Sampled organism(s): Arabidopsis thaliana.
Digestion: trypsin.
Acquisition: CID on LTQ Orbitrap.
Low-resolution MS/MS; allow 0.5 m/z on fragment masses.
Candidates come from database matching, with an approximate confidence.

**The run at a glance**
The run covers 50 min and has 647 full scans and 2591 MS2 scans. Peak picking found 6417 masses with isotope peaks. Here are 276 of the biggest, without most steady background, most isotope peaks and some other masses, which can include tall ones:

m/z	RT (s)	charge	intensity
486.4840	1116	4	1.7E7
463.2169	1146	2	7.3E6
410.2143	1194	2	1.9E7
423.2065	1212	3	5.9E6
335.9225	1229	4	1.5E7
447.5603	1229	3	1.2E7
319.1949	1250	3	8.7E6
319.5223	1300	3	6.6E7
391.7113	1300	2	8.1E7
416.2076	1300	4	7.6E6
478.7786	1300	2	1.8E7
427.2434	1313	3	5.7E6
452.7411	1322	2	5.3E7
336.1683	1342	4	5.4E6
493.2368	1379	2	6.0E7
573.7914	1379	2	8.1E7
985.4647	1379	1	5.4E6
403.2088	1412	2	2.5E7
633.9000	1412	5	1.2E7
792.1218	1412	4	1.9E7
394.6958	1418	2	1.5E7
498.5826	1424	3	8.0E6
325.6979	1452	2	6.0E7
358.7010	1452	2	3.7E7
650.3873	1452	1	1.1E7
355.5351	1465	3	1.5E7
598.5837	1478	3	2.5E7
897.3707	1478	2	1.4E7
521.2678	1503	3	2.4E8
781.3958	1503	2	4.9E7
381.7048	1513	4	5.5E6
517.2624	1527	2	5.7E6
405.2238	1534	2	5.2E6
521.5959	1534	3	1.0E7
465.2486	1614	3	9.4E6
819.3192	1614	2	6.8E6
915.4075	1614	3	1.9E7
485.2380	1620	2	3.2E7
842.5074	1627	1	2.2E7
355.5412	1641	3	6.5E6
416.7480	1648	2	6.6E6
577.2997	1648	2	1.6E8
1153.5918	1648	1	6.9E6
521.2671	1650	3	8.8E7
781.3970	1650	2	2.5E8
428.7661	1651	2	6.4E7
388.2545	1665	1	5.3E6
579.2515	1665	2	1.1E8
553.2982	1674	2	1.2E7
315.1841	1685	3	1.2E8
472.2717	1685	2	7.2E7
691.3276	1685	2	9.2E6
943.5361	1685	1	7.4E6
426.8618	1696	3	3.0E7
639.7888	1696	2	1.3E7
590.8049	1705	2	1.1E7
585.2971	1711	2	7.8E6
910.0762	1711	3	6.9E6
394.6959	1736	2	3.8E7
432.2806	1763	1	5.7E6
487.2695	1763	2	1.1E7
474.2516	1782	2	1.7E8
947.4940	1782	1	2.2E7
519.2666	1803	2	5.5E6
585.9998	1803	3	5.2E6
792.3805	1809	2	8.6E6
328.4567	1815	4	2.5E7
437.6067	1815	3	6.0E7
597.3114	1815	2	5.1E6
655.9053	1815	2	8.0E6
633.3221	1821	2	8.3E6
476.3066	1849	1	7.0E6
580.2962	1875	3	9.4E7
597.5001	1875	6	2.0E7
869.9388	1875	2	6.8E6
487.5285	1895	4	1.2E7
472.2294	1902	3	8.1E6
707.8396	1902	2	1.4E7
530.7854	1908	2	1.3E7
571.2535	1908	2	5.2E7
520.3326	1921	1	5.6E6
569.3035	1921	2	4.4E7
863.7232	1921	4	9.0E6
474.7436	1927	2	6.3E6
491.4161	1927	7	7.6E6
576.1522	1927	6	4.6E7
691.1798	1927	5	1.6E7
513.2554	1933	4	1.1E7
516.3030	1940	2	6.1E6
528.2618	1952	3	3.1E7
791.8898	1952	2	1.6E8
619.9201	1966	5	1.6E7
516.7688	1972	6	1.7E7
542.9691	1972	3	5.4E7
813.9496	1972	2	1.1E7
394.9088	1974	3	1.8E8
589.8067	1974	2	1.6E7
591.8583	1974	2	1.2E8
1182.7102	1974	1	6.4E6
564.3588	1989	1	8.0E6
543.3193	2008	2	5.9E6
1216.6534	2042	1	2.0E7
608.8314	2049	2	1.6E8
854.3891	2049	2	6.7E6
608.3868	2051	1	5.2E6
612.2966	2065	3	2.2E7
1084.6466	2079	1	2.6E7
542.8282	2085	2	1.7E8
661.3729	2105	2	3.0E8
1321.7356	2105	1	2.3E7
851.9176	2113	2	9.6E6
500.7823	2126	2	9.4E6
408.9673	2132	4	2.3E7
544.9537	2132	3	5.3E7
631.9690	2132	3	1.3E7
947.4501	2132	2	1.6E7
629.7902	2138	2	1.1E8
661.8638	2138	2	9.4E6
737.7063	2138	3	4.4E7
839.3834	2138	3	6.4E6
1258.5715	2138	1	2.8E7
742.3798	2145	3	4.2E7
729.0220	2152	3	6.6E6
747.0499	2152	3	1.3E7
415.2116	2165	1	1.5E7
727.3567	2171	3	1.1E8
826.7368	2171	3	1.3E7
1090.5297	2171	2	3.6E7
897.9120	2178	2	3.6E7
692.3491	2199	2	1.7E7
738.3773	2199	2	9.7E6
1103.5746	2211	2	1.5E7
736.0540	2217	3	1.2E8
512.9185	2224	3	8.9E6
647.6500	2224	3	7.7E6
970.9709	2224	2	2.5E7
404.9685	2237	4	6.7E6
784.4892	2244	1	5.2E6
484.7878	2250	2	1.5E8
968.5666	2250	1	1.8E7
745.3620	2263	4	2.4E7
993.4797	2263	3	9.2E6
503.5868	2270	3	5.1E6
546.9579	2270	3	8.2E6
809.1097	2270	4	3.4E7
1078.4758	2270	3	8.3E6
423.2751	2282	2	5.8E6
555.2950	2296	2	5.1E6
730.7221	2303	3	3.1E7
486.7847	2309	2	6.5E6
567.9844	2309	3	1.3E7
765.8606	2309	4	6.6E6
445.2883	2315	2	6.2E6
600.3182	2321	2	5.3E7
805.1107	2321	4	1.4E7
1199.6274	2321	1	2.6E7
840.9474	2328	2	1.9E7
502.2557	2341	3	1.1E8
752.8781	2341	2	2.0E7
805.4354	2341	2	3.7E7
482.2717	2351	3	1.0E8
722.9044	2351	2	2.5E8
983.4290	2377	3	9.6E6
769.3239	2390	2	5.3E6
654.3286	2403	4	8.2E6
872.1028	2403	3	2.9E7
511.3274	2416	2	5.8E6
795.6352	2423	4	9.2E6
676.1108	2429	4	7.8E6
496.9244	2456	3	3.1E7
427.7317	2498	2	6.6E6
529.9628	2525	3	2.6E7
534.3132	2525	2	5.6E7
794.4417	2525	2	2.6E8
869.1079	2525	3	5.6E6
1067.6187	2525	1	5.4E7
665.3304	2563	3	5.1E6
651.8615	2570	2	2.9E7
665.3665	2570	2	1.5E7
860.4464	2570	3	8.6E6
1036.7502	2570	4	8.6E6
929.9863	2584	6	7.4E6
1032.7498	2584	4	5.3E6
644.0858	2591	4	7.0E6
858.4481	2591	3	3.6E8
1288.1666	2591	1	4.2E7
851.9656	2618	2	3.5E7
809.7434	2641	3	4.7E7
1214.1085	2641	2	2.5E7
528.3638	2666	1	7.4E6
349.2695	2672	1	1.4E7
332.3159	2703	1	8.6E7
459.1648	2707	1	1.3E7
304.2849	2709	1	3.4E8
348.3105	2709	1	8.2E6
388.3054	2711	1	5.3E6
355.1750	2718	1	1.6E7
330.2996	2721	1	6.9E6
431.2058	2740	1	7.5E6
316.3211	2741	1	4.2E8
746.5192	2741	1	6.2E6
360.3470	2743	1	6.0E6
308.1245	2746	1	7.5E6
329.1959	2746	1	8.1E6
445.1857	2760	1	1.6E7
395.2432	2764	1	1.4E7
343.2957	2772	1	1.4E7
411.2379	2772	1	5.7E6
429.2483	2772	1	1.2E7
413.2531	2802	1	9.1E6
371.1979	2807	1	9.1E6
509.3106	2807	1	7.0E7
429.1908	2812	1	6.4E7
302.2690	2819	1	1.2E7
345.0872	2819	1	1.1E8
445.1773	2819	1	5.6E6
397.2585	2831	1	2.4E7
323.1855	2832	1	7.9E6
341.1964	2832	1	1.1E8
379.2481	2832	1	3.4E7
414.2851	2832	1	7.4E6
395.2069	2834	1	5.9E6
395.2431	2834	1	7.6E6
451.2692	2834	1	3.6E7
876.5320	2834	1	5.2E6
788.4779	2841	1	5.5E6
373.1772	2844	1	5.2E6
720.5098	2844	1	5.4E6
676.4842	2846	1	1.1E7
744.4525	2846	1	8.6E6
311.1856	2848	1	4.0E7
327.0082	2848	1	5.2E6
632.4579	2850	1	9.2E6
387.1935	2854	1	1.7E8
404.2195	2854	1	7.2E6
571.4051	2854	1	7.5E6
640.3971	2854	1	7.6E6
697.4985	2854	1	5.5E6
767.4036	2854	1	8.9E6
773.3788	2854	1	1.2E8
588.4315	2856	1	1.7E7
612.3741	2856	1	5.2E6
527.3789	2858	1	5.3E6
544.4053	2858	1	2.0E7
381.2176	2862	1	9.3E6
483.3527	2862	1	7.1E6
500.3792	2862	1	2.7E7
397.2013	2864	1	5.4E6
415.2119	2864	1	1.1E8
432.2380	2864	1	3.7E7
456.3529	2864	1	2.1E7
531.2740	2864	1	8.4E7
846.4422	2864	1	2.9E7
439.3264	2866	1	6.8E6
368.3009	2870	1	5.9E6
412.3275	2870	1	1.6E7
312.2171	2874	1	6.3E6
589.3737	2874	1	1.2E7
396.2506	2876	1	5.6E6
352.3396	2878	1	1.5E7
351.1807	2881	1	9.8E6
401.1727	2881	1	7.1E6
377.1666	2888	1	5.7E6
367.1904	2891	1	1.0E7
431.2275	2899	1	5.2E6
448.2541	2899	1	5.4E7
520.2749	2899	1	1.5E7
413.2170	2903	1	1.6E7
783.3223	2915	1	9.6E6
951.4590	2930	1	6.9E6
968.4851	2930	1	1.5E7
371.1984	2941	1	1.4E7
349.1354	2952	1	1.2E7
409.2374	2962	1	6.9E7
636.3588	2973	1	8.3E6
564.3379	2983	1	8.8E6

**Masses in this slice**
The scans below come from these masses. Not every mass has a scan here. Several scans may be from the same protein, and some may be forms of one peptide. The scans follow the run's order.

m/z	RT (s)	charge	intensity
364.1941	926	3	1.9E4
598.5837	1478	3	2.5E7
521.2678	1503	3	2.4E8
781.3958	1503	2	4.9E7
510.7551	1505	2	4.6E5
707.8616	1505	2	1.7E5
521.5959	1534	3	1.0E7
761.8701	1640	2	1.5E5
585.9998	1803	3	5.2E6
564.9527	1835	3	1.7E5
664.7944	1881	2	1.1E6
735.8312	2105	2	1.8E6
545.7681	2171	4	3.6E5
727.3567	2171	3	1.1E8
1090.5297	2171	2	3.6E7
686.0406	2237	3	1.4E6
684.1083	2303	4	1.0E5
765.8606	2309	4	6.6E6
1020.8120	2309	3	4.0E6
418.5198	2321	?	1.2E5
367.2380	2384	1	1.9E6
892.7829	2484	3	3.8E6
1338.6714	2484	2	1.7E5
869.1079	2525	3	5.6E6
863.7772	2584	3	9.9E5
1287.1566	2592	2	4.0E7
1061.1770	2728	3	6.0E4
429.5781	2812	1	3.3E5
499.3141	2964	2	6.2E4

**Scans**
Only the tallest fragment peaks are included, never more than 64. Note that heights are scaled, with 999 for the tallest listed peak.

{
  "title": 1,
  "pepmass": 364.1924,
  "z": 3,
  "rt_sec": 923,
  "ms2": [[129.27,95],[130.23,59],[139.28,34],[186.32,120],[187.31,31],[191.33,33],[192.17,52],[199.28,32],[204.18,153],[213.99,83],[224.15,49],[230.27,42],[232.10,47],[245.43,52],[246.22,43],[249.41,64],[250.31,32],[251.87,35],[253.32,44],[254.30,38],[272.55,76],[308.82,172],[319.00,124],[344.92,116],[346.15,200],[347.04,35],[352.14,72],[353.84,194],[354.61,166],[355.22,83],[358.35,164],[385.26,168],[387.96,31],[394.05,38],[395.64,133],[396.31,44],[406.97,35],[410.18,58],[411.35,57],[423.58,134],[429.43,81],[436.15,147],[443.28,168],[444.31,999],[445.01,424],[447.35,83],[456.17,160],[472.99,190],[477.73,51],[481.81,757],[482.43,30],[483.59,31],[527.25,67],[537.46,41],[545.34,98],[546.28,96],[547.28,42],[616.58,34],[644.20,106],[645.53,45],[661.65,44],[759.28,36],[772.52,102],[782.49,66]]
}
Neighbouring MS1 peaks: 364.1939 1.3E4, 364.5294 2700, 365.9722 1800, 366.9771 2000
Marked peaks: y2 +GK at 204.18, y3 +N[+0.9840] at 319.00, y4 +K at 447.35, y4 2+ at 224.15, y6 2+ +C[+57.0215]V at 353.84, b3 +IRD at 385.26, b4 +C[+57.0215] at 545.34, b5 +V at 644.20, b6 +K at 772.52, b7 2+ +N[+0.9840] at 444.31, b8 2+ +G at 472.99, precursor-H2O 3+ at 358.35
Leading candidate: IRDC[+57.0215]VKN[+0.9840]GK - 99%
Source protein: Phototropin-2 (PHOT2, P93025)

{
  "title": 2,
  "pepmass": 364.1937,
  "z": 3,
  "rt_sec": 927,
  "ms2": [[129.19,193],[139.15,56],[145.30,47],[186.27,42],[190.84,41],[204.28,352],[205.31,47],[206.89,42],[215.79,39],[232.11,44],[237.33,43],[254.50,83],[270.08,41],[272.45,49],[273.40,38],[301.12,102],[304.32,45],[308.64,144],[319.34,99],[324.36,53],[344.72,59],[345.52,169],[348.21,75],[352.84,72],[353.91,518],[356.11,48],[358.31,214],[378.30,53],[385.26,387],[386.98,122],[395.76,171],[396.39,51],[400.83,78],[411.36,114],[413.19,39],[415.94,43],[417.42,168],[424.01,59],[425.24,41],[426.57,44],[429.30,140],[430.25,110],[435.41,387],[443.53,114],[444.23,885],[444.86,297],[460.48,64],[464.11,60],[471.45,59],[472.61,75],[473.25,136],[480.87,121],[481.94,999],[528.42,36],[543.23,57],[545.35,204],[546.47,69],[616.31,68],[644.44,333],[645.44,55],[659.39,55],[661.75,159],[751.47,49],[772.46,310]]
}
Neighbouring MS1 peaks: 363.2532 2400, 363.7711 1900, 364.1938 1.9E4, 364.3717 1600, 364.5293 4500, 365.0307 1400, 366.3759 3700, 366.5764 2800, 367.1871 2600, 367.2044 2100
The same precursor as scan 1 and at about the same time. The peaks in common include that scan's b3, b4, b5, b6, b7 2+, y2, y3 and y6 2+.
Marked peaks: y2 +GK at 204.28, y3 +N[+0.9840] at 319.34, y6 2+ +C[+57.0215]VK at 353.91, y7 2+ +D at 411.36, b3 +IRD at 385.26, b4 +C[+57.0215] at 545.35, b5 +V at 644.44, b6 +K at 772.46, b6 2+ at 386.98, b7 2+ +N[+0.9840] at 444.23, y1-H2O at 129.19, b7-H2O 2+ at 435.41, precursor-H2O 3+ at 358.31, b5 isotope at 645.44
Leading candidate: IRDC[+57.0215]VKN[+0.9840]GK - 99%
Source protein: Phototropin-2 (PHOT2, P93025)

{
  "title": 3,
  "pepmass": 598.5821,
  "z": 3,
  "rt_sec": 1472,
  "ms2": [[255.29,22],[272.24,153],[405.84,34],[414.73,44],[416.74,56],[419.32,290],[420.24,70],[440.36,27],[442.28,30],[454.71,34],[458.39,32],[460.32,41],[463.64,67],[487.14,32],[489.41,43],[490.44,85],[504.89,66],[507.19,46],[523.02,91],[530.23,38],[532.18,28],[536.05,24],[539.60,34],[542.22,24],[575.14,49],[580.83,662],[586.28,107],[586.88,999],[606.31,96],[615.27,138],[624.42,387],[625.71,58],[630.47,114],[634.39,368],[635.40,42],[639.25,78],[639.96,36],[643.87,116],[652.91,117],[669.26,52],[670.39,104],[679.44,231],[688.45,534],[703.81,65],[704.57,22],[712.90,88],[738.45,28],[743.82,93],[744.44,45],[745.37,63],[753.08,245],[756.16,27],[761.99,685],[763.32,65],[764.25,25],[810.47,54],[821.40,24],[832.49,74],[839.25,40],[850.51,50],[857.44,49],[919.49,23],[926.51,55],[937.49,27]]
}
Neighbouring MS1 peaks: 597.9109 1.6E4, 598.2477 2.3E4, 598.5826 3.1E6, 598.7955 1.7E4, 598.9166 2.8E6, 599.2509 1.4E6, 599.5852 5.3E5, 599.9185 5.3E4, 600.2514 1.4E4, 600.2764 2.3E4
Marked peaks: y2 +PR at 272.24, y3 +F at 419.32, y4 +A at 490.44, y6 +SG at 634.39, y7 +E at 763.32, y8 +S at 850.51, y9 +S at 937.49, b5 at 669.26, b7 +ST at 857.44, b10 2+ +SSE at 580.83, b11 2+ +S at 624.42, b12 2+ +G at 652.91, b13 2+ +A at 688.45, b14 2+ +F at 761.99, b4-H3PO4 at 442.28, b11-H2O 2+ at 615.27, b12-H2O 2+ at 643.87, b13-H3PO4 2+ at 639.25, b13-H2O 2+ at 679.44, b14-H3PO4 2+ at 712.90, b14-H2O 2+ at 753.08, y3 isotope at 420.24, y6 isotope at 635.40, y7 isotope at 764.25
Leading candidate: RSS[+79.9663]EESTSSESGAFPR - 45% / RS[+79.9663]SEESTSSESGAFPR - 40% / RSSEES[+79.9663]TSSESGAFPR - 5%
Positional isomers that this scan does not fully resolve.
Source protein: Phototropin-2 (PHOT2, P93025)

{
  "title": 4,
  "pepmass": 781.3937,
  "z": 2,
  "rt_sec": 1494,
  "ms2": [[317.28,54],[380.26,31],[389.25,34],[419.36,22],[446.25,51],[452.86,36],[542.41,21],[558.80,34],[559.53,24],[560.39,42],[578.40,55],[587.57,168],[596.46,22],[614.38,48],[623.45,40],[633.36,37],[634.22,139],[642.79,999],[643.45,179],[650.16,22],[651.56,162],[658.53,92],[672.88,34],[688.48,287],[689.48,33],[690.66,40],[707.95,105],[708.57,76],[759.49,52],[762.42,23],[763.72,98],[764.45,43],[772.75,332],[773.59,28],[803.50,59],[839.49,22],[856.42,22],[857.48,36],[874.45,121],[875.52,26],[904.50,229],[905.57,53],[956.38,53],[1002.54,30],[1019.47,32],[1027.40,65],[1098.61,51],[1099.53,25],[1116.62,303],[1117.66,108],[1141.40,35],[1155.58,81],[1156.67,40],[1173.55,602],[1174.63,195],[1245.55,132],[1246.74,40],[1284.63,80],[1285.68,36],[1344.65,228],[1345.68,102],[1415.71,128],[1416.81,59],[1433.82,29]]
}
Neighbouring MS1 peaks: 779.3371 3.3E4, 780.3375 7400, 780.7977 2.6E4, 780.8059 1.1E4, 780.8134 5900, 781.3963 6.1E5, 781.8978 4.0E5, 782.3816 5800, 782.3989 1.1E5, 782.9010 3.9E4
Marked peaks: y3 +VAK at 317.28, y5 +NE at 560.39, y6 +K at 688.48, y7 +D at 803.50, y8 +T at 904.50, y8 2+ at 452.86, y9 +D at 1019.47, y10 +P at 1116.62, y11 +G at 1173.55, y11 2+ at 587.57, y12 2+ +Q at 651.56, y13 2+ +L at 707.95, b3 +FLQ at 389.25, b6 +GPD at 658.53, b7 +T at 759.49, b8 +D at 874.45, b11 +KNE at 1245.55, b12 +V at 1344.65, b13 +A at 1415.71, y5-H2O at 542.41, y11-H2O at 1155.58, y12-NH3 at 1284.63, b8-H2O at 856.42, b8-NH3 at 857.48, precursor-H2O 2+ at 772.75, y6 isotope at 689.48, b8 isotope at 875.52, y8 isotope at 905.57, y10 isotope at 1117.66, y11 isotope at 1174.63, b11 isotope at 1246.74, y12-NH3 isotope at 1285.68, b12 isotope at 1345.68, b13 isotope at 1416.81
Leading candidate: FLQGPDTDKNEVAK - 99%
Source protein: Phototropin-2 (PHOT2, P93025)

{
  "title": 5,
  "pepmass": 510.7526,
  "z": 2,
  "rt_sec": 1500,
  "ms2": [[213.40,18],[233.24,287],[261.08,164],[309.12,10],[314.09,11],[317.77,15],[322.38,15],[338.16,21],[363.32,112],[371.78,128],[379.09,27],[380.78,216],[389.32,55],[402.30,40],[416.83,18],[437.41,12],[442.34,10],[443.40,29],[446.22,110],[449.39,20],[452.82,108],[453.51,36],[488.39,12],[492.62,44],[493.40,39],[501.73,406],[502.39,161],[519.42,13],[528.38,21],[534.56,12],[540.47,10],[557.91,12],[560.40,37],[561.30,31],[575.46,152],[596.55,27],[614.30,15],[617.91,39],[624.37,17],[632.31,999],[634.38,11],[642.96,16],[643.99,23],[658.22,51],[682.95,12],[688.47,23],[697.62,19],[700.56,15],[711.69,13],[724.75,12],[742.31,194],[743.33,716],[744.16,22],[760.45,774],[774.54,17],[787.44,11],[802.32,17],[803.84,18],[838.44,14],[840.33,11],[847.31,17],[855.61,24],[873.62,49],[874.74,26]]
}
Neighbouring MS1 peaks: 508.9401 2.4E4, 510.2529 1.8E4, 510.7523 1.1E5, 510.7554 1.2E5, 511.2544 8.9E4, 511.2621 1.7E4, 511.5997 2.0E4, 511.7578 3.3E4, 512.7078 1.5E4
Relative to scan 4, this peptide measures about 541.28 Da lighter. The peaks in common include that scan's b3 and b6. Moved by the same mass, divided by the ion's charge: that scan's y8 to 363.32 (y3 here), y10 to 575.46 (y5 here), y11 to 632.31 (y6 here), y12 2+ to 380.78 (y7 2+ here).
Marked peaks: y3 +TDK at 363.32, y5 +PD at 575.46, y6 +G at 632.31, y7 +Q at 760.45, y7 2+ at 380.78, y8 +L at 873.62, b2 +FL at 261.08, b3 +Q at 389.32, b4 +G at 446.22, b6 +PD at 658.22, y7-NH3 at 743.33, y7-H2O 2+ at 371.78, y8-H2O at 855.61, a2 at 233.24, b7-NH3 or y7-H2O at 742.31, precursor-H2O 2+ at 501.73, y7-NH3 isotope at 744.16, y8 isotope at 874.74
Leading candidate: FLQGPDTDK - 99%
Source protein: Phototropin-2 (PHOT2, P93025)

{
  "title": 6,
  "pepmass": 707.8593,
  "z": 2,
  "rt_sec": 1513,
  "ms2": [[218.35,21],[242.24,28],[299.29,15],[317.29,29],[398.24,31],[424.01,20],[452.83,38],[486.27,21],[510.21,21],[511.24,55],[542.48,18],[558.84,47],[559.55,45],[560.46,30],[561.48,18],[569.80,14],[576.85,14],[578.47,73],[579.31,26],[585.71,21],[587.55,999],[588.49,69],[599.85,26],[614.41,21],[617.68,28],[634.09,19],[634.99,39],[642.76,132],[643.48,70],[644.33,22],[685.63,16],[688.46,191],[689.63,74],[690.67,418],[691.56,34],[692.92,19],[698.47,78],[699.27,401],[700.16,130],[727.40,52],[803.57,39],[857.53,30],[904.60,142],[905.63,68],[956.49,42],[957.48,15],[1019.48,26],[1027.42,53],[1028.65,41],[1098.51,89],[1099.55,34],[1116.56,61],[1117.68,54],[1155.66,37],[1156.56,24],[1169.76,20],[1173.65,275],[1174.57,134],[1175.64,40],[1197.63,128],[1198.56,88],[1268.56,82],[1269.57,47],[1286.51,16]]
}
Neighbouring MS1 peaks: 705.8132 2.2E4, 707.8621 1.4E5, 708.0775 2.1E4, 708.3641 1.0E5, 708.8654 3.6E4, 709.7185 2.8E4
Against scan 4, this peptide measures about 147.07 Da lighter. The peaks in common include scan 4's y6, y7, y8, y8 2+, y9, y10, y11 and y11 2+. Moved by the same mass: that scan's b3 to 242.24 (b2 here), b6 to 511.24 (b5 here), b8 to 727.40 (b7 here), b11 to 1098.51 (b10 here), b12 to 1197.63 (b11 here).
Marked peaks: y3 +VAK at 317.29, y6 +KNE at 688.46, y7 +D at 803.57, y8 +T at 904.60, y8 2+ at 452.83, y9 +D at 1019.48, y10 +P at 1116.56, y10 2+ at 558.84, y11 +G at 1173.65, y11 2+ at 587.55, b2 +LQ at 242.24, b5 +GPD at 511.24, b7 +TD at 727.40, b10 +KNE at 1098.51, b11 +V at 1197.63, b12 +A at 1268.56, y11-H2O at 1155.66, precursor-H2O 2+ at 699.27, y6 isotope at 689.63, y8 isotope at 905.63, y10 isotope at 1117.68, y11 isotope at 1174.57, b11 isotope at 1198.56, b12 isotope at 1269.57
Leading candidate: LQGPDTDKNEVAK - 99%
Source protein: Phototropin-2 (PHOT2, P93025)

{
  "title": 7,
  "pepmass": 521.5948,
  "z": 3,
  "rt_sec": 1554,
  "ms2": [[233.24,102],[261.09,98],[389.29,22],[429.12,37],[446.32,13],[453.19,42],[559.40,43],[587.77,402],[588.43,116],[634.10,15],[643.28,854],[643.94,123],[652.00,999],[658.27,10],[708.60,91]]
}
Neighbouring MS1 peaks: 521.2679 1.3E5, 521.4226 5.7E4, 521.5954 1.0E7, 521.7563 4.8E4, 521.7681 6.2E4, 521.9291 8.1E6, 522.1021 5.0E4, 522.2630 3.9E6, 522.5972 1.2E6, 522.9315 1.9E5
Relative to scan 4, the neutral mass is about 0.99 Da heavier. Recurring here: scan 4's b3, b6, y8 2+, y11 2+ and y12 2+.
Marked peaks: y8 2+ at 453.19, y11 2+ +GPD at 587.77, y12 2+ +Q at 652.00, y13 2+ +L at 708.60, b2 +FL at 261.09, b3 +Q at 389.29, b6 +GPD at 658.27, a2 at 233.24
Leading candidate: FLQGPDTDKN[+0.9840]EVAK - 80%
Source protein: Phototropin-2 (PHOT2, P93025), if the peptide is right

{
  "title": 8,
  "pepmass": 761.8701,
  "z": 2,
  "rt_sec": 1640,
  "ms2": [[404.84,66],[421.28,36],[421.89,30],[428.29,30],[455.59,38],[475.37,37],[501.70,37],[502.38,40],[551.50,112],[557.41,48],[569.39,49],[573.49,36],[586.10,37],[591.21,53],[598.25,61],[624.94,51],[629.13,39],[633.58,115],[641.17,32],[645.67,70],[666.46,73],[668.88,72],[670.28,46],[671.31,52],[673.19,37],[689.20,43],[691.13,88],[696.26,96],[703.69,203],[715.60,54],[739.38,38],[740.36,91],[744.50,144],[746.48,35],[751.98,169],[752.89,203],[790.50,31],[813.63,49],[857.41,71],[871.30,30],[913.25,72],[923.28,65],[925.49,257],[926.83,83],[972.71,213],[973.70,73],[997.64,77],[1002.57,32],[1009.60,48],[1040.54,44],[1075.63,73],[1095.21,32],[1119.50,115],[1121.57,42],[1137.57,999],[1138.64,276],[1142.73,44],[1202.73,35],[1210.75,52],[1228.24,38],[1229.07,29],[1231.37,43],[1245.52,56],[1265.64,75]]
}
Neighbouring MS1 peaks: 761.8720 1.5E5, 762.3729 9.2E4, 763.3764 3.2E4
Marked peaks: y5 at 551.50, y6 +D at 666.46, y9 +SGD at 925.49, y10 +D at 1040.54, y11 +P at 1137.57, y12 +K at 1265.64, y12 2+ at 633.58, b9 at 857.41, b12 +DGI at 1142.73, y11-H2O at 1119.50, precursor-H2O 2+ at 752.89, y11 isotope at 1138.64
Leading candidate: SAVKPDSGDDGISFK - 99%
Source protein: Phototropin-2 (PHOT2, P93025)

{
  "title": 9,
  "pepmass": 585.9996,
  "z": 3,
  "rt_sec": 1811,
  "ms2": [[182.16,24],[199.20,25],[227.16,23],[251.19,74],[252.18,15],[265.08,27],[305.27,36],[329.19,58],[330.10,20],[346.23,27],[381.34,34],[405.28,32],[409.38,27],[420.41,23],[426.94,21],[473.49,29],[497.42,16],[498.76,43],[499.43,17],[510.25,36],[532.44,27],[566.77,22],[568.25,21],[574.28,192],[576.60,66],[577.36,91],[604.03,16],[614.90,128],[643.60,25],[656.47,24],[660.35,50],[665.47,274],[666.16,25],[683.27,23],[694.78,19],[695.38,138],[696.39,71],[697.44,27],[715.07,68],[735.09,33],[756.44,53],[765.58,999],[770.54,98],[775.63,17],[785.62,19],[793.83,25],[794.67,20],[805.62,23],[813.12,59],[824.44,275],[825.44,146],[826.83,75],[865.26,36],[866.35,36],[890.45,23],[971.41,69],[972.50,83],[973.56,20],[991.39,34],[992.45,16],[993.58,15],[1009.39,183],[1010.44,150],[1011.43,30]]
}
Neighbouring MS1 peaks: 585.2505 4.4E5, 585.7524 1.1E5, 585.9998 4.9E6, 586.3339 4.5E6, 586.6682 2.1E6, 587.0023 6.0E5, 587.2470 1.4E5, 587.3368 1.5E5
Marked peaks: y5 at 532.44, y6 +Q at 660.35, y8 +DD at 890.45, y11 2+ +PIK at 614.90, y12 2+ +T at 665.47, y13 2+ +V at 715.07, y14 2+ +T at 765.58, b2 +LL at 227.16, b15 2+ at 805.62, b4-H2O at 409.38, a2 at 199.20
Leading candidate: LLTVTPIKDDQGNTIK - 99%
Source protein: Phototropin-2 (PHOT2, P93025)

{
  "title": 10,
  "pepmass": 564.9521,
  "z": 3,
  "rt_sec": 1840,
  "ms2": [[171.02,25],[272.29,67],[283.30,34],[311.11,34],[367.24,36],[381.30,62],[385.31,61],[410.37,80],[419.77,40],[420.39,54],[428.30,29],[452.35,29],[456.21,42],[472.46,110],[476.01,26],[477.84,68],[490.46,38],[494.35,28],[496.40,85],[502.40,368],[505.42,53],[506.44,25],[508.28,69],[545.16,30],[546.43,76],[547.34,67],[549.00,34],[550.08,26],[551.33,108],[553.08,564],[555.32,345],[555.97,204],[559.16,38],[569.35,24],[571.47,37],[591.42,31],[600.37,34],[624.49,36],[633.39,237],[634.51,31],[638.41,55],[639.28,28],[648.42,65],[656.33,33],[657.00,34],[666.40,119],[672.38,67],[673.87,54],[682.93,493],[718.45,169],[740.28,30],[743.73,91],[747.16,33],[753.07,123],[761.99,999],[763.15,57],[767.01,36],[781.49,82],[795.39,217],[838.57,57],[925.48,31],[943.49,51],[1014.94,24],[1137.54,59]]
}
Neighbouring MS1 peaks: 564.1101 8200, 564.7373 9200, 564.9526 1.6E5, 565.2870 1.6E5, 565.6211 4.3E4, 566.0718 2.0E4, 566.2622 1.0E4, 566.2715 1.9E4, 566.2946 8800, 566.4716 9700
Compared with scan 8, the neutral mass is about 170.11 Da heavier. Shared peaks include that scan's y5, y6, y9, y11 and y12 2+.
Marked peaks: y3 +SFK at 381.30, y4 +I at 494.35, y5 +G at 551.33, y6 +D at 666.40, y7 +D at 781.49, y9 +SG at 925.48, y11 +PD at 1137.54, y11 2+ at 569.35, y12 2+ +K at 633.39, y13 2+ +V at 682.93, y14 2+ +A at 718.45, y15 2+ +S at 761.99, b13 2+ at 600.37, b14 2+ +I at 657.00, y15-H2O 2+ at 753.07, y15-H2O 3+ at 502.40, b5-H2O at 410.37
Leading candidate: GLSAVKPDSGDDGISFK - 99%
Source protein: Phototropin-2 (PHOT2, P93025)

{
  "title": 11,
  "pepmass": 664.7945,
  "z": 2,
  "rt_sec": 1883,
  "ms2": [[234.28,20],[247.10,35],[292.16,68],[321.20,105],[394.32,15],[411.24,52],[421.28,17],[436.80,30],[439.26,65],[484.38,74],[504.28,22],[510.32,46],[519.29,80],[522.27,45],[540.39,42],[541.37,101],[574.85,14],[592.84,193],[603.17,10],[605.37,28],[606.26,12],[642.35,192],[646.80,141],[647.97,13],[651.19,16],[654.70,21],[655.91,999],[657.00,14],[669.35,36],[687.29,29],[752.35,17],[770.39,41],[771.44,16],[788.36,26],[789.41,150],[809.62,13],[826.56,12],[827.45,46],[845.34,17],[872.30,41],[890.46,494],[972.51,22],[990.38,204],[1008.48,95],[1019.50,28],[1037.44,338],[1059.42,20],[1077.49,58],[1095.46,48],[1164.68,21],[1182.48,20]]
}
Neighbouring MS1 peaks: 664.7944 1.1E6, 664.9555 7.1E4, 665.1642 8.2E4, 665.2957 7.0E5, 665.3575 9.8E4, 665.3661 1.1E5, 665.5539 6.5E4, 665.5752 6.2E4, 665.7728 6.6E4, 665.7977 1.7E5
Marked peaks: y2 +SK at 234.28, y3 +S at 321.20, y4 +Y at 484.38, y5 +G at 541.37, y6 +T at 642.35, y7 +M[+15.9949] at 789.41, y8 +T at 890.46, y9 +F at 1037.44, y9 2+ at 519.29, y10 2+ +F at 592.84, b3 +SGF at 292.16, b4 +F at 439.26, b5 +T at 540.39, b6 +M[+15.9949] at 687.29, b7 +T at 788.36, b9 +GY at 1008.48, b10 +S at 1095.46, b11 +S at 1182.48, y8-H2O 2+ at 436.80, y9-H2O at 1019.50, y9-H2O 2+ at 510.32, b4-H2O at 421.28, b5-H2O at 522.27, b6-H2O at 669.35, b7-H2O at 770.39, b8-H2O at 827.45, b9-H2O at 990.38, b10-H2O at 1077.49, a4 at 411.24, precursor-H2O 2+ at 655.91
Leading candidate: SGFFTM[+15.9949]TGYSSK - 99%
Source protein: Phototropin-2 (PHOT2, P93025)

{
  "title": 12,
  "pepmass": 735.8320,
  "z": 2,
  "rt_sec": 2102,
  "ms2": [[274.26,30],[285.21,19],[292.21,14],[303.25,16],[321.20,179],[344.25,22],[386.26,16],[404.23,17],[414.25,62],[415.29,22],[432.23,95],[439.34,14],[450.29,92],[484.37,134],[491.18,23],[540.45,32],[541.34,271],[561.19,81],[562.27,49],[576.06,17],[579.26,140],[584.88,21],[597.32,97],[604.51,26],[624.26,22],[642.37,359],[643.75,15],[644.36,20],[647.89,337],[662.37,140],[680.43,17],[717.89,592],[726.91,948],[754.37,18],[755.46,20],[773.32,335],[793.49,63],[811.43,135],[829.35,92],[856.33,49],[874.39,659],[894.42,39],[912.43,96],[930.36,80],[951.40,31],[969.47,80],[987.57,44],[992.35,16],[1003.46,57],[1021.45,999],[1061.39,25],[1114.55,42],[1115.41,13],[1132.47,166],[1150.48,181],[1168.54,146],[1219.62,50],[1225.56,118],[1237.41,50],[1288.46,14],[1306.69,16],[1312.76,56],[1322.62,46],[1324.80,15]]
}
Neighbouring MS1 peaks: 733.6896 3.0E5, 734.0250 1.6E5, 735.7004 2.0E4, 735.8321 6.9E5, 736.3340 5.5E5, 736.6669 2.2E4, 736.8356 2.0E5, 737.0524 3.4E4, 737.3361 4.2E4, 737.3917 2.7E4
Against scan 11, this peptide measures about 142.08 Da heavier. Shared peaks include scan 11's y3, y4, y5 and y6. Shifted by that mass: scan 11's b6 to 829.35 (b8 here), b7 to 930.36 (b9 here), b9 to 1150.48 (b11 here), b10 to 1237.41 (b12 here).
Marked peaks: y3 +SSK at 321.20, y4 +Y at 484.37, y5 +G at 541.34, y6 +T at 642.37, y7 +M at 773.32, y8 +T at 874.39, y9 +F at 1021.45, y10 +F at 1168.54, y10 2+ at 584.88, y11 +G at 1225.56, b5 at 450.29, b6 +F at 597.32, b8 +TM at 829.35, b9 +T at 930.36, b10 +G at 987.57, b11 +Y at 1150.48, b12 +S at 1237.41, y6-H2O at 624.26, y8-H2O at 856.33, y9-H2O at 1003.46, y12-H2O 2+ at 647.89, b5-H2O at 432.23, b6-H2O at 579.26, b8-H2O at 811.43, b9-H2O at 912.43, b10-H2O at 969.47, b11-H2O at 1132.47, b12-H2O at 1219.62, precursor-H2O 2+ at 726.91
Leading candidate: ASSGFFTMTGYSSK - 99%
Source protein: Phototropin-2 (PHOT2, P93025)

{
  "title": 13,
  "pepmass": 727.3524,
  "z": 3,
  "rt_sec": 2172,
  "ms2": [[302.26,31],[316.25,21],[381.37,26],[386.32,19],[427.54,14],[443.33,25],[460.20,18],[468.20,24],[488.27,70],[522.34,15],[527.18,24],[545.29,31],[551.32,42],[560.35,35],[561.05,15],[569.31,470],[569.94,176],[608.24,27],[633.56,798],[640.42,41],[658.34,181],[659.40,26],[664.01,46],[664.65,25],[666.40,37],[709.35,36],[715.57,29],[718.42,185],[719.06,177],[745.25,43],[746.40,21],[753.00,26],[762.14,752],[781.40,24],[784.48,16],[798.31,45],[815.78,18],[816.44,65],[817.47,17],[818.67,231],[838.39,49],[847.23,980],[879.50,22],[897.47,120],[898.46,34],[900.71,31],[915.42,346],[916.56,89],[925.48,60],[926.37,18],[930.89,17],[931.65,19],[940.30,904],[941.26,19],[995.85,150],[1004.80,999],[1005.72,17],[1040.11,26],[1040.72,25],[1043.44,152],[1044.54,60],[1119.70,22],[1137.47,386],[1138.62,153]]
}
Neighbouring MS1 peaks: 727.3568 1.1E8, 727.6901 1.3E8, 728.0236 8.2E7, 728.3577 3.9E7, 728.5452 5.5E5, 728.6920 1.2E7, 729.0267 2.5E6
Relative to scan 10, the neutral mass is about 487.20 Da heavier. Recurring here: scan 10's y6, y7, y9, y11, y11 2+, y12 2+, y14 2+ and y15 2+.
Marked peaks: y5 at 551.32, y6 +D at 666.40, y7 +D at 781.40, y8 +G at 838.39, y9 +S at 925.48, y11 +PD at 1137.47, y11 2+ at 569.31, y12 2+ +K at 633.56, y14 2+ +AV at 718.42, y15 2+ +S at 762.14, y16 2+ +L at 818.67, y17 2+ +G at 847.23, y18 2+ +W at 940.30, y19 2+ +E at 1004.80, y20 2+ +A at 1040.11, b3 +TAE at 302.26, b4 +W at 488.27, b5 +G at 545.29, b6 +L at 658.34, b7 +S at 745.25, b8 +A at 816.44, b9 +V at 915.42, b10 +K at 1043.44, b5-H2O at 527.18, b6-H2O at 640.42, b8-H2O at 798.31, b9-H2O at 897.47, y19-H2O 2+ or y19-NH3 2+ at 995.85, b6 isotope at 659.40, b7 isotope at 746.40, b8 isotope at 817.47, b9-H2O isotope at 898.46, b9 isotope at 916.56, y9 isotope at 926.37, b10 isotope at 1044.54, y11 isotope at 1138.62
Leading candidate: TAEWGLSAVKPDSGDDGISFK - 99%
Source protein: Phototropin-2 (PHOT2, P93025)

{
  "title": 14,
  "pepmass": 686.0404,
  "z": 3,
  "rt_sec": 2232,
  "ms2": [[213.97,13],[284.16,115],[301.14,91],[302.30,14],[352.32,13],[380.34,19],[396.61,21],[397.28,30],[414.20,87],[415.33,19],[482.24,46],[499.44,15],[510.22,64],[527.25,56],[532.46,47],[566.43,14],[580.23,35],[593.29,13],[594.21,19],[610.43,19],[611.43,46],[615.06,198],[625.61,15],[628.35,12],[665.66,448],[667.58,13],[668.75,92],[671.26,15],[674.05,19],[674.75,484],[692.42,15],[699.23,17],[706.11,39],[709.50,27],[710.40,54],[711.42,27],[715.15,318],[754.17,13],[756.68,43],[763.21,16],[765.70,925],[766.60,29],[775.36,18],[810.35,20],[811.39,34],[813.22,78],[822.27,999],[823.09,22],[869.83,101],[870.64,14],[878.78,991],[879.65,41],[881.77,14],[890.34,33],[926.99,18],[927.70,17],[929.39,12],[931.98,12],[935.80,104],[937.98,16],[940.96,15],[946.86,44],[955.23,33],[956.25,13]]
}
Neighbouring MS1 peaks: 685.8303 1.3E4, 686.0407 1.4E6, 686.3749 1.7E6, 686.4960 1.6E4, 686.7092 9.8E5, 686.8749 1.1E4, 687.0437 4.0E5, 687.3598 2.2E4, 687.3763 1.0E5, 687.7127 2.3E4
Compared with scan 9, the neutral mass is about 300.12 Da heavier. Shared peaks include scan 9's y5, y8, y11 2+, y12 2+, y13 2+ and y14 2+. Shifted by that mass: scan 9's b2 to 527.25 (b4 here).
Marked peaks: y5 at 532.46, y8 +DDQ at 890.34, y11 2+ +PIK at 615.06, y12 2+ +T at 665.66, y13 2+ +V at 715.15, y14 2+ +T at 765.70, y15 2+ +L at 822.27, y16 2+ +L at 878.78, y17 2+ +N at 935.80, b2 +WN at 301.14, b3 +L at 414.20, b4 +L at 527.25, b2-NH3 at 284.16, b3-NH3 at 397.28, b5-NH3 at 611.43, b6-H2O at 709.50, b6-NH3 at 710.40, b7-H2O at 810.35, b7-NH3 at 811.39, y16-H2O 2+ or y16-NH3 2+ at 869.83, b3 isotope at 415.33, b6-NH3 isotope at 711.42
Leading candidate: WNLLTVTPIKDDQGNTIK - 99%
Source protein: Phototropin-2 (PHOT2, P93025)

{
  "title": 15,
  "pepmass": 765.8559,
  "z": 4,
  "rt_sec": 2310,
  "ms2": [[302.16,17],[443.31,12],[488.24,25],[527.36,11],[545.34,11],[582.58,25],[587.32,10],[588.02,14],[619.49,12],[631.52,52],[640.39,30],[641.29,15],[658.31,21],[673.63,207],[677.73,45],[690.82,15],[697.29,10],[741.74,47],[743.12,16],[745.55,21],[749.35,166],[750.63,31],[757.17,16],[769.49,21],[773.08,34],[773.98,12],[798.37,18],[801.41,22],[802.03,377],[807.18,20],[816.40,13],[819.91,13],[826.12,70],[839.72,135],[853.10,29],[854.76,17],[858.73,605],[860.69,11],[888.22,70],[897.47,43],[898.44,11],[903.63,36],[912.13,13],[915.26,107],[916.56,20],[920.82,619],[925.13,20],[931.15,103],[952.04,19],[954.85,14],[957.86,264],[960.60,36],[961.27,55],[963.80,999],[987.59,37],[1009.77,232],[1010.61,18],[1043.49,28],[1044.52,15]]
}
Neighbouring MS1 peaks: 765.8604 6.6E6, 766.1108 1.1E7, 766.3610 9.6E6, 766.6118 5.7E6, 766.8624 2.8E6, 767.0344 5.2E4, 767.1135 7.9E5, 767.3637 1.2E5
Marked peaks: y10 2+ at 631.52, y16 2+ at 903.63, y18 2+ +PD at 1009.77, y18 3+ at 673.63, y22 3+ at 802.03, y23 3+ +L at 839.72, y24 3+ +G at 858.73, y25 3+ +W at 920.82, y26 3+ +E at 963.80, b4 at 488.24, b6 +GL at 658.31, b9 +SAV at 915.26, b10 +K at 1043.49, y7-H3PO4 at 801.41, y10-H3PO4 2+ at 582.58, y18-H3PO4 2+ at 960.60, y26-H3PO4 3+ at 931.15, b6-H2O at 640.39, b9-H2O at 897.47, y26-H2O 3+ or y26-NH3 3+ at 957.86, b6-H2O isotope at 641.29, b9-H2O isotope at 898.44, b10 isotope at 1044.52
Leading candidate: TAEWGLSAVKPDSGDDGISFKLS[+79.9663]SEVER - 45% / TAEWGLSAVKPDSGDDGIS[+79.9663]FKLSSEVER - 30% / TAEWGLSAVKPDSGDDGISFKLSS[+79.9663]EVER - 20%
Positional isomers that this scan does not fully resolve.
Source protein: Phototropin-2 (PHOT2, P93025)

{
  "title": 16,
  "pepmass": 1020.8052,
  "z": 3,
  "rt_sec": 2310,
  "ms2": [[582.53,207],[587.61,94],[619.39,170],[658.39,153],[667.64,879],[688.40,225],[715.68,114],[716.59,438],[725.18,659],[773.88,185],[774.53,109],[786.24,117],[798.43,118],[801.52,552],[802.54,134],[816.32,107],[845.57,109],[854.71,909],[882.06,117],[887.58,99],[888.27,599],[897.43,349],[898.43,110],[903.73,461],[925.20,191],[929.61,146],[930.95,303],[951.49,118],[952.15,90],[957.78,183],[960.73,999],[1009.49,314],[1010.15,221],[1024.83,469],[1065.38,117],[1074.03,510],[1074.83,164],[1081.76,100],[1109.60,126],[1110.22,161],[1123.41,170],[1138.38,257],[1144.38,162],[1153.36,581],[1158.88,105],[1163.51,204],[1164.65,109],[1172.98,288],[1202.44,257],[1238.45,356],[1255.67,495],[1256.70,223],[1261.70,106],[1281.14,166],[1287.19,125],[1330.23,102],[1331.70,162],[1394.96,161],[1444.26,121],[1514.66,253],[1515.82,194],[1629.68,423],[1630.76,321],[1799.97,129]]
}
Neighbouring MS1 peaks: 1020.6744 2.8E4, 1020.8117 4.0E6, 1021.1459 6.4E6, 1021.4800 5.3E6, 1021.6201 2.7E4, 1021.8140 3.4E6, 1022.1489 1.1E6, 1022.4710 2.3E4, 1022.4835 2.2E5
Compared with scan 13, the neutral mass is about 880.36 Da heavier. Shared peaks include that scan's b6 and b8. Moved by the same mass, divided by the ion's charge: that scan's y11 2+ to 1009.49 (y18 2+ here), y14 2+ to 1158.88 (y21 2+ here), y15 2+ to 1202.44 (y22 2+ here), y17 2+ to 1287.19 (y24 2+ here).
Marked peaks: y5 at 619.39, y6 +S[+79.9663] at 786.24, y10 at 1261.70, y13 2+ +DGI at 773.88, y16 2+ +SGD at 903.73, y18 2+ +PD at 1009.49, y21 2+ +AVK at 1158.88, y22 2+ +S at 1202.44, y24 2+ +GL at 1287.19, b6 at 658.39, b8 +SA at 816.32, b12 at 1255.67, b15 +SGD at 1514.66, b16 +D at 1629.68, b18 +GI at 1799.97, b21 2+ +SFK at 1081.76, b22 2+ +L at 1138.38, y10-H3PO4 at 1163.51, y10-H3PO4 2+ at 582.53, y21-H3PO4 2+ at 1109.60, y22-H3PO4 2+ at 1153.36, b8-H2O at 798.43, b9-H2O at 897.43, b27-H3PO4 2+ at 1394.96, y17 2+ or y18-H3PO4 2+ at 960.73, y20 2+ or b11-NH3 at 1123.41, b9-H2O isotope at 898.43, y10-H3PO4 isotope at 1164.65, b12 isotope at 1256.70, b15 isotope at 1515.82, b16 isotope at 1630.76
Leading candidate: TAEWGLSAVKPDSGDDGISFKLS[+79.9663]SEVER - 75% / TAEWGLSAVKPDSGDDGISFKLSS[+79.9663]EVER - 20%
Positional isomers that this scan does not fully resolve.
Source protein: Phototropin-2 (PHOT2, P93025)

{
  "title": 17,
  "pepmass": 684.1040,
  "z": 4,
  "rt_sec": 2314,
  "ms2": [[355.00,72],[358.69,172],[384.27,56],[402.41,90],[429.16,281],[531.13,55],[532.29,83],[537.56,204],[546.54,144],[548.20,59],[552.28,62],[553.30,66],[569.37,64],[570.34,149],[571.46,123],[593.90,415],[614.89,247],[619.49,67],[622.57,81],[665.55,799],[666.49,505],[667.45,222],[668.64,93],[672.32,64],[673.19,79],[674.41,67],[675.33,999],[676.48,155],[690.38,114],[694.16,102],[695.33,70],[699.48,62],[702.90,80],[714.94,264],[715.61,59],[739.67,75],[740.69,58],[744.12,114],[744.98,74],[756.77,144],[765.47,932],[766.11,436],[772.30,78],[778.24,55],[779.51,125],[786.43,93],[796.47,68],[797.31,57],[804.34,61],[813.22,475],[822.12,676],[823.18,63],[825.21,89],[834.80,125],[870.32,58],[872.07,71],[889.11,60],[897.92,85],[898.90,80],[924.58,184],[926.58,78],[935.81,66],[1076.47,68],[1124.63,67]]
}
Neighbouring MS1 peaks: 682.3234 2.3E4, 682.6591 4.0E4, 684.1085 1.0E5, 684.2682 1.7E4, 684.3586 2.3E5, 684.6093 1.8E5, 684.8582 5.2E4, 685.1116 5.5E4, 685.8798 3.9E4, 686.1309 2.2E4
Marked peaks: y5 at 532.29, y11 2+ at 614.89, y12 2+ +T at 665.55, y13 2+ +V at 714.94, y14 2+ +T at 765.47, y15 2+ +L at 822.12, y17 2+ +NL at 935.81, b9 2+ at 546.54, b12 2+ +LTV at 702.90, b4-H2O at 384.27
Leading candidate: KDGTPFW[+31.9898]NLLTVTPIKDDQGNTIK - 35%
Source protein: Phototropin-2 (PHOT2, P93025), if the peptide is right

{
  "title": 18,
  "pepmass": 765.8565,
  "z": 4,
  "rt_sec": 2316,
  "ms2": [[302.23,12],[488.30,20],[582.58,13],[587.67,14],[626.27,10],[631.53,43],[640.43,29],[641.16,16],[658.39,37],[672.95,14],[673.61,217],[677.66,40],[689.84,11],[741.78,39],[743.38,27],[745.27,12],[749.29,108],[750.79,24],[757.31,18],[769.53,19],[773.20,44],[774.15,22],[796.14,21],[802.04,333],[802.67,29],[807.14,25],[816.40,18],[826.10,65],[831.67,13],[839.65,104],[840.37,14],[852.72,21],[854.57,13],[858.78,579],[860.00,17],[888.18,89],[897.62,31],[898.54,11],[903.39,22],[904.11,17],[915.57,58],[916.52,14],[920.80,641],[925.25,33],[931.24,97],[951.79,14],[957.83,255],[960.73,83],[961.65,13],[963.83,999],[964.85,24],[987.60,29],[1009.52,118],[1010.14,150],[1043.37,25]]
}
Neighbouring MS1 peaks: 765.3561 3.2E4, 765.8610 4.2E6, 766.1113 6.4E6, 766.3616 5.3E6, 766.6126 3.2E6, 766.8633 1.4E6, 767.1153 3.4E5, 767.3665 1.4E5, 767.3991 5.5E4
Marked peaks: y10 2+ at 631.53, y16 2+ at 903.39, y18 3+ +PD at 673.61, y22 3+ at 802.04, y23 3+ +L at 839.65, y24 3+ +G at 858.78, y25 3+ +W at 920.80, y26 3+ +E at 963.83, b6 at 658.39, b9 +SAV at 915.57, b10 +K at 1043.37, b6-H2O at 640.43, y26-H2O 3+ or y26-NH3 3+ at 957.83, y18-H3PO4 2+ or y17 2+ at 960.73, y18 2+ or y8-H2O at 1009.52, b9 isotope at 916.52
Leading candidate: TAEWGLSAVKPDSGDDGISFKLSS[+79.9663]EVER - 40% / TAEWGLSAVKPDSGDDGISFKLS[+79.9663]SEVER - 35% / TAEWGLSAVKPDSGDDGIS[+79.9663]FKLSSEVER - 15%
Positional isomers that this scan does not fully resolve.
Source protein: Phototropin-2 (PHOT2, P93025)

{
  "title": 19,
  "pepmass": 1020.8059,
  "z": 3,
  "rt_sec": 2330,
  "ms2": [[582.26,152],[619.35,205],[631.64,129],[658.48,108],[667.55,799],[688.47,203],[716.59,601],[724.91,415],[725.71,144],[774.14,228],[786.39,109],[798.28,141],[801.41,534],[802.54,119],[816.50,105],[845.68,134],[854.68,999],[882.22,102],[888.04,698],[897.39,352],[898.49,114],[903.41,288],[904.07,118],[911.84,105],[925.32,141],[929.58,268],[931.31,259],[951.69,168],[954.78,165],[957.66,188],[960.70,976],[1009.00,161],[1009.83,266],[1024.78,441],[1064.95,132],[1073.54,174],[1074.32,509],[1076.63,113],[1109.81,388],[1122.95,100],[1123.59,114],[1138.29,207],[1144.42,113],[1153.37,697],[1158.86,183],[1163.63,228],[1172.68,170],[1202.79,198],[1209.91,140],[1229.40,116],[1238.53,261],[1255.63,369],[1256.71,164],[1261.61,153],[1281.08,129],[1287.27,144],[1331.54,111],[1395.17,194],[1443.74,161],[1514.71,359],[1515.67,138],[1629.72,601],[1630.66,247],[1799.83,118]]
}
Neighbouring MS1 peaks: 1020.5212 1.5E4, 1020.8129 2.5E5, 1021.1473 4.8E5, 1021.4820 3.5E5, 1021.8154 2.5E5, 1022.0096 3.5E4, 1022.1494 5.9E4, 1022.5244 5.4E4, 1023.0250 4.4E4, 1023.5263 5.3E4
Against scan 13, the neutral mass is about 880.36 Da heavier. The peaks in common include that scan's b6 and b8. Moved by the same mass, divided by the ion's charge: that scan's y11 2+ to 1009.83 (y18 2+ here), y12 2+ to 1073.54 (y19 2+ here), y14 2+ to 1158.86 (y21 2+ here), y17 2+ to 1287.27 (y24 2+ here).
Marked peaks: y5 at 619.35, y6 +S[+79.9663] at 786.39, y10 at 1261.61, y13 2+ +DGI at 774.14, y16 2+ +SGD at 903.41, y18 2+ +PD at 1009.83, y19 2+ +K at 1073.54, y20 2+ +V at 1122.95, y21 2+ +A at 1158.86, y24 2+ +GLS at 1287.27, b6 at 658.48, b8 +SA at 816.50, b12 at 1255.63, b15 +SGD at 1514.71, b16 +D at 1629.72, b18 +GI at 1799.83, b22 2+ at 1138.29, b27 2+ at 1443.74, y7-H3PO4 at 801.41, y8-H3PO4 at 929.58, y9-H3PO4 at 1076.63, y10-H3PO4 at 1163.63, y13-H3PO4 2+ at 724.91, y16-H3PO4 2+ at 854.68, y19-H3PO4 2+ at 1024.78, y20-H3PO4 2+ at 1074.32, y21-H3PO4 2+ at 1109.81, y22-H3PO4 2+ at 1153.37, y25-H3PO4 3+ at 888.04, b8-H2O at 798.28, b9-H2O at 897.39, b23-H3PO4 2+ at 1172.68, y12-H3PO4 2+ or y18-H2O 3+ at 667.55, y17 2+ or y18-H3PO4 2+ at 960.70, b12-NH3 or y24-H3PO4 2+ at 1238.53, y7-H3PO4 isotope at 802.54, b9-H2O isotope at 898.49, b12 isotope at 1256.71, b15 isotope at 1515.67, b16 isotope at 1630.66
Leading candidate: TAEWGLSAVKPDSGDDGISFKLS[+79.9663]SEVER - 85% / TAEWGLSAVKPDSGDDGISFKLSS[+79.9663]EVER - 10%
Positional isomers that this scan does not fully resolve.
Source protein: Phototropin-2 (PHOT2, P93025)

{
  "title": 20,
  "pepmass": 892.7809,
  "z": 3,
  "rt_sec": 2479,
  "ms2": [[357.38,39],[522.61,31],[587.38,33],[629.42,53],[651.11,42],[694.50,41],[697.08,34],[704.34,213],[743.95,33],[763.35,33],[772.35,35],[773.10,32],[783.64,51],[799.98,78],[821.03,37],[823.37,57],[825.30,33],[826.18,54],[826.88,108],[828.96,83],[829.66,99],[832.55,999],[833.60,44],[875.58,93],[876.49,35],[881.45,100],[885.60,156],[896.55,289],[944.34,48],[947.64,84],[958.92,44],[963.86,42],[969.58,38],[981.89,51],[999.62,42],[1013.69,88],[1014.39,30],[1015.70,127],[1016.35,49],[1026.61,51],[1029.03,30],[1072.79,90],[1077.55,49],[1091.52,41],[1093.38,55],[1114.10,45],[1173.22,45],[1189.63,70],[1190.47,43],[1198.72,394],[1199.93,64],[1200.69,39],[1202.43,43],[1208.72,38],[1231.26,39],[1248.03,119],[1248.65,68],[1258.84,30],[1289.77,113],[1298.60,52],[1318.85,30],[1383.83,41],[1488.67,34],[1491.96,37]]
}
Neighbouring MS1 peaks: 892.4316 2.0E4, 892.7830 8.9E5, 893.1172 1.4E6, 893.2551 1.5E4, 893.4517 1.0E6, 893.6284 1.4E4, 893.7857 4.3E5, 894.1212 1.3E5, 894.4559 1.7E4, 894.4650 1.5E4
Marked peaks: y7 at 885.60, y12 2+ at 694.50, y13 2+ +V at 743.95, y17 2+ at 981.89, b6 at 587.38, b12 at 1289.77, b14 +SD at 1491.96, b16 2+ +AT at 832.55, b17 2+ +Q at 896.55, b22 2+ at 1198.72, b23 2+ +V at 1248.03, y8 or b19 2+ at 1013.69
Leading candidate: TALSTLQQTFVVSDATQPHC[+57.0215]PIVY - 99%
Source protein: Phototropin-2 (PHOT2, P93025)

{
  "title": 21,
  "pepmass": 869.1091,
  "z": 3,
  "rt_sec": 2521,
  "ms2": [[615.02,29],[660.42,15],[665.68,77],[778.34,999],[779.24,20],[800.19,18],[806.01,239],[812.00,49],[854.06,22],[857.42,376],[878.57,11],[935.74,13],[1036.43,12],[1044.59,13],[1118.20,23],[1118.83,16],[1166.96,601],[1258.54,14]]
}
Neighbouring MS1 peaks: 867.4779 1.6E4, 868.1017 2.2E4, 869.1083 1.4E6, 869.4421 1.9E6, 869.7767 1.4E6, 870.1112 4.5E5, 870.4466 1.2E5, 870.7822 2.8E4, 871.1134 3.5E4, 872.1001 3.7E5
Marked peaks: y11 2+ at 615.02, y12 2+ +T at 665.68, y19 2+ at 1118.20, y20 2+ +P at 1166.96, y20 3+ at 778.34, y21 3+ +T at 812.00, y21-H2O 3+ at 806.01
Leading candidate: DGTPFW[+31.9898]NLLTVTPIKDDQGNTIK - 40%
Source protein: Phototropin-2 (PHOT2, P93025), if the peptide is right

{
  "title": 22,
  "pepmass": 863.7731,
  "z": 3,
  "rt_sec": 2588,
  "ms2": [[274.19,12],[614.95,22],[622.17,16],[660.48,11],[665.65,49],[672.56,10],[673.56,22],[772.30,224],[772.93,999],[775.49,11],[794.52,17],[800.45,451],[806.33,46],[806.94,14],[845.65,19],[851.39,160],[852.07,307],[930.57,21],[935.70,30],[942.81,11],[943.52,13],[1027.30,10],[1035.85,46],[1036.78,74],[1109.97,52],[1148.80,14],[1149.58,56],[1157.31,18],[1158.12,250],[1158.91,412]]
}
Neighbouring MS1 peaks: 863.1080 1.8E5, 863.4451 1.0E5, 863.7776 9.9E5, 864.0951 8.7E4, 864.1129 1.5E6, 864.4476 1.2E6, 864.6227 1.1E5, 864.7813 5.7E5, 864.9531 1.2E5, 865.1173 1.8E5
Marked peaks: y11 2+ at 614.95, y12 2+ +T at 665.65, y17 2+ at 935.70, y18 2+ +W[+15.9949] at 1036.78, y19 2+ +F at 1109.97, y20 2+ +P at 1158.91, y20 3+ at 772.93, y20-H2O 2+ at 1149.58, b8-NH3 at 930.57, a7 at 806.33
Leading candidate: DGTPFW[+15.9949]NLLTVTPIKDDQGNTIK - 25% / DGTPFWNLLTVTP[+15.9949]IKDDQGNTIK - 10%
Positional isomers that this scan does not fully resolve.
Source protein: Phototropin-2 (PHOT2, P93025), if the peptide is right

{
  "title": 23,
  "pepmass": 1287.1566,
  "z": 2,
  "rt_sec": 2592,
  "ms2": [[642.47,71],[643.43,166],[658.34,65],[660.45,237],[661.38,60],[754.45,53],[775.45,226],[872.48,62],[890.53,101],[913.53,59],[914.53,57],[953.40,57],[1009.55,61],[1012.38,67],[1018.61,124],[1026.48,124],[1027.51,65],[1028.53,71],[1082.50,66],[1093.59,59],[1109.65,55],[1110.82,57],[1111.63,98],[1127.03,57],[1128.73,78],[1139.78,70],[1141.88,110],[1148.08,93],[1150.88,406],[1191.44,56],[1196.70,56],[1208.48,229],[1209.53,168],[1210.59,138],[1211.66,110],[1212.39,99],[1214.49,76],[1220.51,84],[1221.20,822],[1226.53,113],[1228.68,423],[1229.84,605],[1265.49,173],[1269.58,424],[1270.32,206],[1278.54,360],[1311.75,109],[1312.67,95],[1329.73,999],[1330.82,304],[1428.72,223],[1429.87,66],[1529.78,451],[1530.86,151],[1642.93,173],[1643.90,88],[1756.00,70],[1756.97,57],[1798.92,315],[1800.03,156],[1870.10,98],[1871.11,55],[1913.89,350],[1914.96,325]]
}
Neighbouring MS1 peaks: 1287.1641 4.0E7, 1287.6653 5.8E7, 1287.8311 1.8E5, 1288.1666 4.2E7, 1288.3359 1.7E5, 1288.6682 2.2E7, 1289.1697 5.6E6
Marked peaks: y6 at 660.45, y7 +D at 775.45, y8 +D at 890.53, y9 +K at 1018.61, y11 +PI at 1228.68, y12 +T at 1329.73, y13 +V at 1428.72, y14 +T at 1529.78, y15 +L at 1642.93, y16 +L at 1756.00, y17 +N at 1870.10, y18 2+ +W at 1028.53, y20 2+ +PF at 1150.88, y22 2+ +GT at 1229.84, b16 at 1798.92, b17 +D at 1913.89, y6-H2O at 642.47, y6-NH3 at 643.43, y8-H2O at 872.48, y12-H2O at 1311.75, y20-H2O 2+ at 1141.88, b8-H2O at 913.53, b9-H2O at 1026.48, precursor-H2O 2+ at 1278.54, y6 isotope at 661.38, y12 isotope at 1330.82, y13 isotope at 1429.87, y14 isotope at 1530.86, y15 isotope at 1643.90, y16 isotope at 1756.97, b16 isotope at 1800.03, y17 isotope at 1871.11, b17 isotope at 1914.96
Leading candidate: DGTPFWNLLTVTPIKDDQGNTIK - 99%
Source protein: Phototropin-2 (PHOT2, P93025)

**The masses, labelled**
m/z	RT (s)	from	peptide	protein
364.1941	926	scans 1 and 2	IRDC[+57.0215]VKN[+0.9840]GK	PHOT2
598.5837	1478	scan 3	RSS[+79.9663]EESTSSESGAFPR (site uncertain)	PHOT2
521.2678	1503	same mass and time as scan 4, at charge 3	FLQGPDTDKNEVAK	PHOT2
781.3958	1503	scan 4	FLQGPDTDKNEVAK	PHOT2
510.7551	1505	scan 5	FLQGPDTDK	PHOT2
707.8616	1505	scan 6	LQGPDTDKNEVAK	PHOT2
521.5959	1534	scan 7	FLQGPDTDKN[+0.9840]EVAK (uncertain)	PHOT2, if the peptide is right
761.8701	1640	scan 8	SAVKPDSGDDGISFK	PHOT2
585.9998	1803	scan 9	LLTVTPIKDDQGNTIK	PHOT2
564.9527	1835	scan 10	GLSAVKPDSGDDGISFK	PHOT2
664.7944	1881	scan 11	SGFFTM[+15.9949]TGYSSK	PHOT2
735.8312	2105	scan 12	ASSGFFTMTGYSSK	PHOT2
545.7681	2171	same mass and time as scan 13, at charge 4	TAEWGLSAVKPDSGDDGISFK	PHOT2
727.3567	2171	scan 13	TAEWGLSAVKPDSGDDGISFK	PHOT2
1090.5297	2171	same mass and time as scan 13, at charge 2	TAEWGLSAVKPDSGDDGISFK	PHOT2
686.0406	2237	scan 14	WNLLTVTPIKDDQGNTIK	PHOT2
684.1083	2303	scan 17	KDGTPFW[+31.9898]NLLTVTPIKDDQGNTIK (only a guess)	PHOT2, if the peptide is right
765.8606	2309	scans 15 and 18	TAEWGLSAVKPDSGDDGISFKLS[+79.9663]SEVER (site uncertain)	PHOT2
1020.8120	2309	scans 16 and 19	TAEWGLSAVKPDSGDDGISFKLS[+79.9663]SEVER (site uncertain)	PHOT2
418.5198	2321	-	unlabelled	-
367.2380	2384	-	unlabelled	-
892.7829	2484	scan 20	TALSTLQQTFVVSDATQPHC[+57.0215]PIVY	PHOT2
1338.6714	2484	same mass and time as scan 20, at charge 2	TALSTLQQTFVVSDATQPHC[+57.0215]PIVY	PHOT2
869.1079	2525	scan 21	DGTPFW[+31.9898]NLLTVTPIKDDQGNTIK (only a guess)	PHOT2, if the peptide is right
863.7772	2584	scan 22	DGTPFW[+15.9949]NLLTVTPIKDDQGNTIK (only a guess)	PHOT2, if the peptide is right
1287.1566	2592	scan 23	DGTPFWNLLTVTPIKDDQGNTIK	PHOT2
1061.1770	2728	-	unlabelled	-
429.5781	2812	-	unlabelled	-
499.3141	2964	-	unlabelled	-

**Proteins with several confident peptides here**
- Scans 1, 2, 3, 4, 5, 6, 8, 9, 10, 11, 12, 13, 14, 15, 16, 18, 19, 20 and 23: 15 peptides of Phototropin-2 (PHOT2, P93025). These scans cover residues 70-97, 104-119, 126-163, 172-194 and 206-228 of its 915 residues. Scans 7, 17, 21 and 22 may belong here too.